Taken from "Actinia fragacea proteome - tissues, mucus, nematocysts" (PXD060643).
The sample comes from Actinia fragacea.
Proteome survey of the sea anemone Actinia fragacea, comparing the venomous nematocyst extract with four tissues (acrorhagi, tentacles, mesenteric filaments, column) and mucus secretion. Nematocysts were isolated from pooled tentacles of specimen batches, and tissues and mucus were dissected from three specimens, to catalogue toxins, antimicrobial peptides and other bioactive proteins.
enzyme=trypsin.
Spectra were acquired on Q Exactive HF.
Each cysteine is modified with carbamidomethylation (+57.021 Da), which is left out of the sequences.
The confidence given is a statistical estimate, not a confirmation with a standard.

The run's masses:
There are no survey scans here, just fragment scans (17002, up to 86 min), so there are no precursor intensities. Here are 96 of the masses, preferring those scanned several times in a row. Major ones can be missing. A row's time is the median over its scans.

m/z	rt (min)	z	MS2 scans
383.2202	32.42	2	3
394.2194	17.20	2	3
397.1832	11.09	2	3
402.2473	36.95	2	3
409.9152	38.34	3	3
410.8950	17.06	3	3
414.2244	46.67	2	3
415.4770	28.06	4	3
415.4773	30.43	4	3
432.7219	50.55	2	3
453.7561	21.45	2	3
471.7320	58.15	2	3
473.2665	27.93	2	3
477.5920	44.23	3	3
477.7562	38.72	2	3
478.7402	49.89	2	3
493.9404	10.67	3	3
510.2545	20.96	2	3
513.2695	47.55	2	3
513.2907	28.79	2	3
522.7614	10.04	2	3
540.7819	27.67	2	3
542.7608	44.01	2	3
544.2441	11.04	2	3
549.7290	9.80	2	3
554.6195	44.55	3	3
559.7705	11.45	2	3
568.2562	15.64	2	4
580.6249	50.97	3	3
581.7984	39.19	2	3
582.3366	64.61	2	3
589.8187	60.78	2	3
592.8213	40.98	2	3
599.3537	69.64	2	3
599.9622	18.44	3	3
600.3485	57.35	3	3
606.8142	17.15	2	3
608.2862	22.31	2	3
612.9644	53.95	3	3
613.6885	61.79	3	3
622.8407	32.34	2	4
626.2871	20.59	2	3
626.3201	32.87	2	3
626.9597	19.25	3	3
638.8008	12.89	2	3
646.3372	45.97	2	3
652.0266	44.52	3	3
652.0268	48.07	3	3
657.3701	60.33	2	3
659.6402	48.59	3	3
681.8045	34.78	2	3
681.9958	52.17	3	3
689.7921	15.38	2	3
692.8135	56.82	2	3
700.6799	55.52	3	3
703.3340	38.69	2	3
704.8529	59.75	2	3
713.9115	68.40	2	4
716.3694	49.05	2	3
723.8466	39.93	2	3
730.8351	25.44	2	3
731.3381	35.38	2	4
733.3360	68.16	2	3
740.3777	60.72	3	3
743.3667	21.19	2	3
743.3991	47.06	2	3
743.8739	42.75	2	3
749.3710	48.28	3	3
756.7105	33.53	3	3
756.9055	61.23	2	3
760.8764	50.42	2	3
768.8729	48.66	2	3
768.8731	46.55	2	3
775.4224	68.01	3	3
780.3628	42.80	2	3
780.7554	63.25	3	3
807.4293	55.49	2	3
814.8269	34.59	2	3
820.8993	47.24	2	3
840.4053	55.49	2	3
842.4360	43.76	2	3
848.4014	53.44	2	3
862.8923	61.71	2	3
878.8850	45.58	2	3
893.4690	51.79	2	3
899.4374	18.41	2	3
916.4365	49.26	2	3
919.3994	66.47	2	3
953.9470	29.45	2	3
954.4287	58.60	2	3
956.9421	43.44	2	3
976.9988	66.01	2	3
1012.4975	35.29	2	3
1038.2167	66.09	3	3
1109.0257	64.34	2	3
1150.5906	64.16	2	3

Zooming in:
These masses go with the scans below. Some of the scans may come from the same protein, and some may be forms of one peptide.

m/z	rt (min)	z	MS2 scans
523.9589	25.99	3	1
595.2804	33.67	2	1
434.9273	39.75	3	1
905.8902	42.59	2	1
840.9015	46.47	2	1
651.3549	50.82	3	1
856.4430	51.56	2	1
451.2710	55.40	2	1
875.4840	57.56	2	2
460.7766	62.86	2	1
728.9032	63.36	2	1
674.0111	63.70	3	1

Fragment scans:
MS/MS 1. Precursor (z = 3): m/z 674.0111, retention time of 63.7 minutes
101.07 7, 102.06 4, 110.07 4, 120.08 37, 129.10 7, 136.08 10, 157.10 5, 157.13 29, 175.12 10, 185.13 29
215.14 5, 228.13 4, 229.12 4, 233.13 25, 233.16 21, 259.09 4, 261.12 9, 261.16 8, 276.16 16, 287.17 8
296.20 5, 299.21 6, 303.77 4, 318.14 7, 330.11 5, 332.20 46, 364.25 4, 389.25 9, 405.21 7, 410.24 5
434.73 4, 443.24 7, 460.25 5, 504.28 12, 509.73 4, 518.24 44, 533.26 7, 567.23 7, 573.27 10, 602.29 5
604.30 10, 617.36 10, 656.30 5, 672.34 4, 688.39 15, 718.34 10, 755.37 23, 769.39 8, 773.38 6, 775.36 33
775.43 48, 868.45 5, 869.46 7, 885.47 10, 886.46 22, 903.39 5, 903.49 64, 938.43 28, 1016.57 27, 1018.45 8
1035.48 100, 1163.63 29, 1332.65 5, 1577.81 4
Fragment ions: [(175.12, "y1"), (276.16, "y2"), (405.21, "y3"), (533.26, "y4"), (604.30, "y5"), (718.34, "y6"), (775.36, "y7"), (938.43, "y8"), (1035.48, "y9"), (518.24, "y9++"), (157.10, "b2"), (573.27, "b6"), (672.34, "b7"), (773.38, "b8"), (886.46, "b9"), (1018.45, "y9-NH3"), (509.73, "y9-NH3++"), (755.37, "b8-H2O"), (868.45, "b9-H2O"), (129.10, "a2"), (228.13, "int(GGI)"), (318.14, "int(PYG)"), (101.07, "immonium Q"), (102.06, "immonium E"), (136.08, "immonium Y")]
Top candidate: VGGIMDVTLVPYGNAQETR
Est. probability: 0.99
Source protein: Gamma-interferon-inducible lysosomal thiol reductase-like (LOC116299510, A0A6P8IA42, Actinia tenebrosa)
Probable co-eluting peptide: AIFIQSAIDTLR, charge 2, m/z 674.39; its peaks: b2 185.13, b3 332.20, y3 389.25, y4 504.28, y5 617.36, y6 688.39, y7 775.43, y8 903.49, y9 1016.57, y10 1163.63

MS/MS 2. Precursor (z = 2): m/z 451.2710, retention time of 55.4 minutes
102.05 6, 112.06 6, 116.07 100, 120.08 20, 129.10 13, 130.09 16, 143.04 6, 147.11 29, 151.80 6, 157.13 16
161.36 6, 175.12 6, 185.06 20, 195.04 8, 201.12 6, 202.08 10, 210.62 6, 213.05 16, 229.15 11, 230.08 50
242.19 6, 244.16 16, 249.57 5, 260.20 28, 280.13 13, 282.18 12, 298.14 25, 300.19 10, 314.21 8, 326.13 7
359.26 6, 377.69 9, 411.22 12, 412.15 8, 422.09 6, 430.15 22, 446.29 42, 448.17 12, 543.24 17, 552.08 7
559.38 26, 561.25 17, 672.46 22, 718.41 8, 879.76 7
Fragment ions: [(147.11, "y1"), (260.20, "y2"), (359.26, "y3"), (446.29, "y4"), (559.38, "y5"), (672.46, "y6"), (230.08, "b2"), (129.10, "y1-H2O"), (130.09, "y1-NH3"), (242.19, "y2-H2O"), (213.05, "b2-NH3"), (326.13, "b3-NH3"), (202.08, "a2"), (282.18, "int(LSV-H2O)"), (300.19, "int(LSV)"), (314.21, "int(LLS)")]
Top candidate: DNLLSVLK
Est. probability: 0.99
Source protein: Trichohyalin-like (LOC116293435, A0A6P8HLV7, Actinia tenebrosa)

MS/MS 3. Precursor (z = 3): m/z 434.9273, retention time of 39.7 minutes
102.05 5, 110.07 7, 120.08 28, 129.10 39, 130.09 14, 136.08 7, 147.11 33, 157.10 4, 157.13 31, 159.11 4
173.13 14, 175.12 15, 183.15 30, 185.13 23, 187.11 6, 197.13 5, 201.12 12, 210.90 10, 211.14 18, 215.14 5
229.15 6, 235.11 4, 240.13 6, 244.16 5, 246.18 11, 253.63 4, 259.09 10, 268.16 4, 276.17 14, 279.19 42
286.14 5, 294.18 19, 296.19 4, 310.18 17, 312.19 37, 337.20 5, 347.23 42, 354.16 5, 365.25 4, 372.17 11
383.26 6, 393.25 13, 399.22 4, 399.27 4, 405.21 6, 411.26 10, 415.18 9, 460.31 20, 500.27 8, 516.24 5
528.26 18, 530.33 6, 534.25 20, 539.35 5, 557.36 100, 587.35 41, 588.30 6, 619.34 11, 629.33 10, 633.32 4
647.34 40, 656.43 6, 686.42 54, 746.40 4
Fragment ions: [(147.11, "y1"), (246.18, "y2"), (347.23, "y3"), (460.31, "y4"), (557.36, "y5"), (279.19, "y5++"), (656.43, "y6"), (276.17, "b2"), (405.21, "b3"), (534.25, "b4"), (647.34, "b5"), (746.40, "b6"), (129.10, "y1-H2O"), (130.09, "y1-NH3"), (229.15, "y2-NH3"), (539.35, "y5-H2O"), (516.24, "b4-H2O"), (629.33, "b5-H2O"), (619.34, "a5"), (173.13, "int(TV-CO)"), (183.15, "int(PI-CO)"), (197.13, "int(VP)"), (201.12, "int(TV)"), (211.14, "int(PI)"), (215.14, "int(IT)"), (259.09, "int(EE)"), (294.18, "int(PIT-H2O)"), (312.19, "int(PIT)"), (354.16, "int(EEI-H2O)"), (372.17, "int(EEI)"), (411.26, "int(VPIT)"), (500.27, "int(KEEI)"), (102.05, "immonium E"), (120.08, "immonium F")]
Top candidate: FKEEIVPITVK
Est. probability: 0.99
Source protein: 3-ketoacyl-CoA thiolase, mitochondrial-like (LOC116307168, A0A6P8J7X2, Actinia tenebrosa)

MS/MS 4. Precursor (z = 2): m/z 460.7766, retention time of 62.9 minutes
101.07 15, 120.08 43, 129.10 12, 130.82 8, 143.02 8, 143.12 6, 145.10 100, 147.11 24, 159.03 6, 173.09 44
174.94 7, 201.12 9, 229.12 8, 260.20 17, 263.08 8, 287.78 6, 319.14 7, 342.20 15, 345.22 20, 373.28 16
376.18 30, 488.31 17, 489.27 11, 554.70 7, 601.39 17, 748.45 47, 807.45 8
Fragment ions: [(147.11, "y1"), (260.20, "y2"), (373.28, "y3"), (488.31, "y4"), (601.39, "y5"), (748.45, "y6"), (173.09, "b2"), (129.10, "y1-H2O"), (145.10, "a2"), (201.12, "int(LD-CO)"), (229.12, "int(LD)"), (342.20, "int(LDL)"), (376.18, "int(FLD)"), (489.27, "int(FLDL)"), (120.08, "immonium F")]
Top candidate: TAFLDLLK
Est. probability: 0.99
Source protein: RRP15-like protein (LOC116295861, A0A6P8HWC4, Actinia tenebrosa)

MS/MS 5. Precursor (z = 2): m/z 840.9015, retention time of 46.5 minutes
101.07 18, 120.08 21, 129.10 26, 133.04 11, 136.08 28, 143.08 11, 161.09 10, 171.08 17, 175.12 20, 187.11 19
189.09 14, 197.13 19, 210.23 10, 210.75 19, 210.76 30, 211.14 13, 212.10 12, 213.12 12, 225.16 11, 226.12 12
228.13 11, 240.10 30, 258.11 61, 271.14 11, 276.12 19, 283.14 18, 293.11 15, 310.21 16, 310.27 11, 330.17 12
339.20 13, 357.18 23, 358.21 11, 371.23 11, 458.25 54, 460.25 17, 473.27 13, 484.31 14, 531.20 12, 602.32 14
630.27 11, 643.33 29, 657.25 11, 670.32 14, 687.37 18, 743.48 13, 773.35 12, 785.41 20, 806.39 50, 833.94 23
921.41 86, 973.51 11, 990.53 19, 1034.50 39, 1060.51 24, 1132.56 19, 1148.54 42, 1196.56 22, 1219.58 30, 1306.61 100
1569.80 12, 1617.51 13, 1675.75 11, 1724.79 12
Fragment ions: [(175.12, "y1"), (458.25, "y3"), (643.33, "y5"), (806.39, "y6"), (921.41, "y7"), (1034.50, "y8"), (1148.54, "y9"), (1219.58, "y10"), (1306.61, "y11"), (189.09, "b2"), (276.12, "b3"), (171.08, "b2-H2O"), (258.11, "b3-H2O"), (357.18, "b4-H2O"), (630.27, "b7-NH3"), (161.09, "a2"), (187.11, "int(SV)"), (226.12, "int(QP)"), (228.13, "int(NI)"), (283.14, "int(GQP)"), (101.07, "immonium Q"), (136.08, "immonium Y")]
Top candidate: STSVSANIDYGQPWR
Est. probability: 0.99
Source protein: Uncharacterized protein LOC116293809 (LOC116293809, A0A6P8HL71, Actinia tenebrosa)

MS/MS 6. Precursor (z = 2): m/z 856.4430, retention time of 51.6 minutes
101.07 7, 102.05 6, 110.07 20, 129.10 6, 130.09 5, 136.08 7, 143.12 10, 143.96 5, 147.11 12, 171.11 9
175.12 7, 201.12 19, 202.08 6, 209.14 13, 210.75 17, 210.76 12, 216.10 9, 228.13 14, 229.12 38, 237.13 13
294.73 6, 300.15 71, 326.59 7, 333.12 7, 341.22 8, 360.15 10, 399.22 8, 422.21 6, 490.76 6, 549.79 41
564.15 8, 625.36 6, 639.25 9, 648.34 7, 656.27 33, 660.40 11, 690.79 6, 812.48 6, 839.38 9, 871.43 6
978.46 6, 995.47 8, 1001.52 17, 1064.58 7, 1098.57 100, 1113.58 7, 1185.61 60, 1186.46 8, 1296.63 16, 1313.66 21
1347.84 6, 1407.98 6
Fragment ions: no assignments
Top candidate: unidentified

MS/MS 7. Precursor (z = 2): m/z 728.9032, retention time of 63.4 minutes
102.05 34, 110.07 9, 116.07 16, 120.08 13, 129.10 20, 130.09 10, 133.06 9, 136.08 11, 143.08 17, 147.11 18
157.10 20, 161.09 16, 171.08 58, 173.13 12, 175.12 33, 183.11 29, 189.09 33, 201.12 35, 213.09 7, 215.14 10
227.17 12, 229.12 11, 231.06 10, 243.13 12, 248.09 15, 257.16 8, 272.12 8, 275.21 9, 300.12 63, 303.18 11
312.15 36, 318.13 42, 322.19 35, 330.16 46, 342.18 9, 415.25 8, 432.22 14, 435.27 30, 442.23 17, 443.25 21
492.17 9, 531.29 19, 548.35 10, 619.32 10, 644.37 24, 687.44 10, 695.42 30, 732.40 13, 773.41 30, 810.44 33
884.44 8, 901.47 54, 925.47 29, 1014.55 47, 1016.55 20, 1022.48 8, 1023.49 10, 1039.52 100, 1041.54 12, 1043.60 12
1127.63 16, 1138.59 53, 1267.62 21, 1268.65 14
Fragment ions: [(175.12, "y1"), (303.18, "y2"), (432.22, "y3"), (531.29, "y4"), (644.37, "y5"), (773.41, "y6"), (901.47, "y7"), (1014.55, "y8"), (1127.63, "y9"), (201.12, "b2"), (330.16, "b3"), (443.25, "b4"), (884.44, "y7-NH3"), (442.23, "y7-H2O++"), (183.11, "b2-H2O"), (312.15, "b3-H2O"), (173.13, "a2"), (415.25, "a4"), (102.05, "immonium E")]
Top candidate: ISELLQEIVEQR
Est. probability: 0.99
Source protein: Trichohyalin-like (LOC116293435, A0A6P8HLV7, Actinia tenebrosa)
Probable co-eluting peptide: STEVNDDFIIFR, charge 2, m/z 728.36; its peaks: b2 189.09, b3 318.13, y2 322.19, y3 435.27, y4 548.35, y5 695.42, y6 810.44, y7 925.47, y8 1039.52, y9 1138.59, y10 1267.62

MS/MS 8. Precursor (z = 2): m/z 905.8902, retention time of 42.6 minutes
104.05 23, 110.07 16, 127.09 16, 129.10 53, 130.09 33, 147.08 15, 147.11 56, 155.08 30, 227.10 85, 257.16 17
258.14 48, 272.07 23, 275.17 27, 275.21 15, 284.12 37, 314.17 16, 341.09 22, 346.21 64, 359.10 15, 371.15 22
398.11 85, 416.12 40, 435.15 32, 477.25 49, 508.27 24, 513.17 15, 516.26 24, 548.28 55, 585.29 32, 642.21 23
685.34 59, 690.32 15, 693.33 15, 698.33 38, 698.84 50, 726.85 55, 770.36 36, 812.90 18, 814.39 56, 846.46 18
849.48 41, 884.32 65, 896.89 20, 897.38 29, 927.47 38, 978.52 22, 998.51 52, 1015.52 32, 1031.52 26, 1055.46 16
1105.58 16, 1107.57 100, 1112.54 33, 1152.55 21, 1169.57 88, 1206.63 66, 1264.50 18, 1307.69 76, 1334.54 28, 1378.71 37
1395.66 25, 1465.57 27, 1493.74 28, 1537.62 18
Fragment ions: [(147.11, "y1"), (275.17, "y2"), (346.21, "y3"), (477.25, "y4"), (548.28, "y5"), (685.34, "y6"), (814.39, "y7"), (927.47, "y8"), (998.51, "y9"), (1112.54, "y10"), (1169.57, "y11"), (585.29, "y11++"), (1395.66, "y13"), (698.33, "y13++"), (726.85, "y14++"), (770.36, "y15++"), (272.07, "b2"), (359.10, "b3"), (416.12, "b4"), (513.17, "b5"), (642.21, "b6"), (884.32, "b9"), (1334.54, "b13"), (1465.57, "b14"), (129.10, "y1-H2O"), (130.09, "y1-NH3"), (257.16, "y2-H2O"), (258.14, "y2-NH3"), (341.09, "b3-H2O"), (398.11, "b4-H2O"), (896.89, "p-H2O++"), (897.38, "p-NH3++"), (127.09, "int(GP-CO)"), (155.08, "int(GP)"), (227.10, "int(PE)"), (284.12, "int(GPE)"), (314.17, "int(ALE)"), (371.15, "int(SGPE)"), (104.05, "immonium M"), (110.07, "immonium H"), (698.84, "y13++ M+1")]
Top candidate: CQ[Ammonia-loss]SGPEGNALEHAMAQK
Est. probability: 0.90
Source protein: Gamma-interferon-inducible lysosomal thiol reductase-like (LOC116299510, A0A6P8IA42, Actinia tenebrosa)

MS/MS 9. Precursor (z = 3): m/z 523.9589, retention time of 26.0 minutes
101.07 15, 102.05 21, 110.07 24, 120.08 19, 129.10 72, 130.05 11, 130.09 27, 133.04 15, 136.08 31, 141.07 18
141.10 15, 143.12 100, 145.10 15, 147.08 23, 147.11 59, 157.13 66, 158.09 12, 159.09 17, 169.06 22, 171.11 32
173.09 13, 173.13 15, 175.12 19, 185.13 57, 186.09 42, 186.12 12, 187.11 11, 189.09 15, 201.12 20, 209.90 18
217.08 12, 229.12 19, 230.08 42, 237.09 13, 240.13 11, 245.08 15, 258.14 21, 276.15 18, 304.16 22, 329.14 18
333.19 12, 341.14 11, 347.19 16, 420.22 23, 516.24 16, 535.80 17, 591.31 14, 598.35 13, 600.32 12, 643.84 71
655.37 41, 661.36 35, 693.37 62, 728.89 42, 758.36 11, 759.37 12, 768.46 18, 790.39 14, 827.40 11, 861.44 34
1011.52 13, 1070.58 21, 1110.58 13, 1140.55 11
Fragment ions: [(147.11, "y1"), (276.15, "y2"), (347.19, "y3"), (1070.58, "y10"), (535.80, "y10++"), (600.32, "y11++"), (643.84, "y12++"), (693.37, "y13++"), (728.89, "y14++"), (185.13, "b2"), (1110.58, "b11"), (129.10, "y1-H2O"), (130.09, "y1-NH3"), (258.14, "y2-H2O"), (655.37, "y6-H2O"), (157.13, "a2"), (102.05, "immonium E")]
Top candidate: LAVSEGSRPVNIAEK
Est. probability: 0.99
Source protein: Probable RNA polymerase II nuclear localization protein SLC7A6OS (LOC116287571, A0A6P8HBR3, Actinia tenebrosa)

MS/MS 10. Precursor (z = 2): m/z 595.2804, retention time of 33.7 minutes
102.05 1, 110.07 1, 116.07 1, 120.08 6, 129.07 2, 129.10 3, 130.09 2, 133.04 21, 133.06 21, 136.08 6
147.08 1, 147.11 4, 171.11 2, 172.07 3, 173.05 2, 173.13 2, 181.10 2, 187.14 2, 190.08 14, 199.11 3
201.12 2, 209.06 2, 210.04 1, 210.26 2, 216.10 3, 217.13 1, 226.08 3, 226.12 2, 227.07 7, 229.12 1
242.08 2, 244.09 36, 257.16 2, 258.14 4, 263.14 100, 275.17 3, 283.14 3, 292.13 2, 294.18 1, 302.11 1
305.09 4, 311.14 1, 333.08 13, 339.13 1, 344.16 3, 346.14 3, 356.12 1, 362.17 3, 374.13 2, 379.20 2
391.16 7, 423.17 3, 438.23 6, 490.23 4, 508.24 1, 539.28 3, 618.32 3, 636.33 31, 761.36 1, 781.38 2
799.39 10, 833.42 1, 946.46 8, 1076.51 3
Fragment ions: [(147.11, "y1"), (275.17, "y2"), (438.23, "y3"), (539.28, "y4"), (636.33, "y5"), (799.39, "y6"), (946.46, "y7"), (244.09, "b2"), (391.16, "b3"), (129.10, "y1-H2O"), (130.09, "y1-NH3"), (257.16, "y2-H2O"), (258.14, "y2-NH3"), (618.32, "y5-H2O"), (781.38, "y6-H2O"), (226.08, "b2-H2O"), (227.07, "b2-NH3"), (374.13, "b3-NH3"), (216.10, "a2"), (344.16, "int(YPT-H2O)"), (362.17, "int(YPT)"), (490.23, "int(PTYQ)"), (120.08, "immonium F"), (136.08, "immonium Y")]
Top candidate: DQFYPTYQK
Est. probability: 0.99
Source protein: Gamma-interferon-inducible lysosomal thiol reductase-like (LOC116299510, A0A6P8IA42, Actinia tenebrosa)

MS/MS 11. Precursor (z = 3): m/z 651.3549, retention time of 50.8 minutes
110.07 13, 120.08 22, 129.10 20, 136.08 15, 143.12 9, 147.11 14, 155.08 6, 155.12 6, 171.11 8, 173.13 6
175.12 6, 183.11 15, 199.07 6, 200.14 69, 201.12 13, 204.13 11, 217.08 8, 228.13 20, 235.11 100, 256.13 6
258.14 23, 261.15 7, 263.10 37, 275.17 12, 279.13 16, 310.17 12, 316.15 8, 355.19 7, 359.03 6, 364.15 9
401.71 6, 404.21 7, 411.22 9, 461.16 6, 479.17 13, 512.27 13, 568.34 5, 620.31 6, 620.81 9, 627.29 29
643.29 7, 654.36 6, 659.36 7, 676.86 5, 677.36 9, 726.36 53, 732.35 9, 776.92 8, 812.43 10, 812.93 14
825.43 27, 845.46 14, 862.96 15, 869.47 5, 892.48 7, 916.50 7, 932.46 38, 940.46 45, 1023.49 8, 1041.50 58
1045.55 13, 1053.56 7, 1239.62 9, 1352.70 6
Fragment ions: [(147.11, "y1"), (204.13, "y2"), (275.17, "y3"), (404.21, "y4"), (659.36, "y7"), (845.46, "y9"), (916.50, "y10"), (1053.56, "y11"), (1239.62, "y13"), (620.31, "y13++"), (1352.70, "y14"), (676.86, "y14++"), (776.92, "y16++"), (812.43, "y17++"), (862.96, "y18++"), (228.13, "b2"), (129.10, "y1-H2O"), (258.14, "y3-NH3"), (200.14, "a2"), (110.07, "immonium H"), (677.36, "y14++ M+1"), (812.93, "y17++ M+1")]
Top candidate: NLTATVLGEHASVAALEAGK
Est. probability: 0.99
Source protein: 3-ketoacyl-CoA thiolase, mitochondrial-like (LOC116307168, A0A6P8J7X2, Actinia tenebrosa)

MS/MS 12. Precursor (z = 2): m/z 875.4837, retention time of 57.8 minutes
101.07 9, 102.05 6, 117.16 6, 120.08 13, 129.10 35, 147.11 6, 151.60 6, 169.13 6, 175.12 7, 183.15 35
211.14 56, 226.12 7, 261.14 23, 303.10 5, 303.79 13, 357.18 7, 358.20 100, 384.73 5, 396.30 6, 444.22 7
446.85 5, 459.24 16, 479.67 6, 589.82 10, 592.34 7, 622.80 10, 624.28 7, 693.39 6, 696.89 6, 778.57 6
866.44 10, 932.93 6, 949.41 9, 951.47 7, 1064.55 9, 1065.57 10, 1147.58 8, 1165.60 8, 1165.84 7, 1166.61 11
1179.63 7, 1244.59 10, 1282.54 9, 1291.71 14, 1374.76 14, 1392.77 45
Fragment ions: no assignments
Top candidate: no reliable match

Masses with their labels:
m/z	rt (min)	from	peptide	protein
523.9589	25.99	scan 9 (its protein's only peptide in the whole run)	LAVSEGSRPVNIAEK	Probable RNA polymerase II nuclear localization protein SLC7A6OS (A0A6P8HBR3) (rests on one peptide)
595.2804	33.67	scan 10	DQFYPTYQK	Gamma-interferon-inducible lysosomal thiol reductase-like (A0A6P8IA42)
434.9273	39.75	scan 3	FKEEIVPITVK	3-ketoacyl-CoA thiolase, mitochondrial-like (A0A6P8J7X2)
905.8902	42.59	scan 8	CQ[Ammonia-loss]SGPEGNALEHAMAQK	Gamma-interferon-inducible lysosomal thiol reductase-like (A0A6P8IA42)
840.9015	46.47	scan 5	STSVSANIDYGQPWR	Uncharacterized protein LOC116293809 (A0A6P8HL71)
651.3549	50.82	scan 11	NLTATVLGEHASVAALEAGK	3-ketoacyl-CoA thiolase, mitochondrial-like (A0A6P8J7X2)
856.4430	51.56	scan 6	not assigned	-
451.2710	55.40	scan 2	DNLLSVLK	Trichohyalin-like (A0A6P8HLV7)
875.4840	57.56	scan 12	not assigned	-
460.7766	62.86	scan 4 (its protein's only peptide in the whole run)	TAFLDLLK	RRP15-like protein (A0A6P8HWC4) (rests on one peptide)
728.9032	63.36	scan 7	ISELLQEIVEQR	Trichohyalin-like (A0A6P8HLV7)
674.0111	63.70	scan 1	VGGIMDVTLVPYGNAQETR	Gamma-interferon-inducible lysosomal thiol reductase-like (A0A6P8IA42)

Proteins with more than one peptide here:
- Scans 1, 8 and 10: 3 peptides of Gamma-interferon-inducible lysosomal thiol reductase-like (LOC116299510, A0A6P8IA42, Actinia tenebrosa). These scans cover residues 46-73 and 144-160 of its 223 residues.
- Scans 2 and 7: 2 peptides of Trichohyalin-like (LOC116293435, A0A6P8HLV7, Actinia tenebrosa). These scans cover residues 641-652 and 1690-1697 of its 3318 residues.
- Scans 3 and 11: 2 peptides of 3-ketoacyl-CoA thiolase, mitochondrial-like (LOC116307168, A0A6P8J7X2, Actinia tenebrosa). These scans cover residues 26-45 and 199-209 of its 397 residues.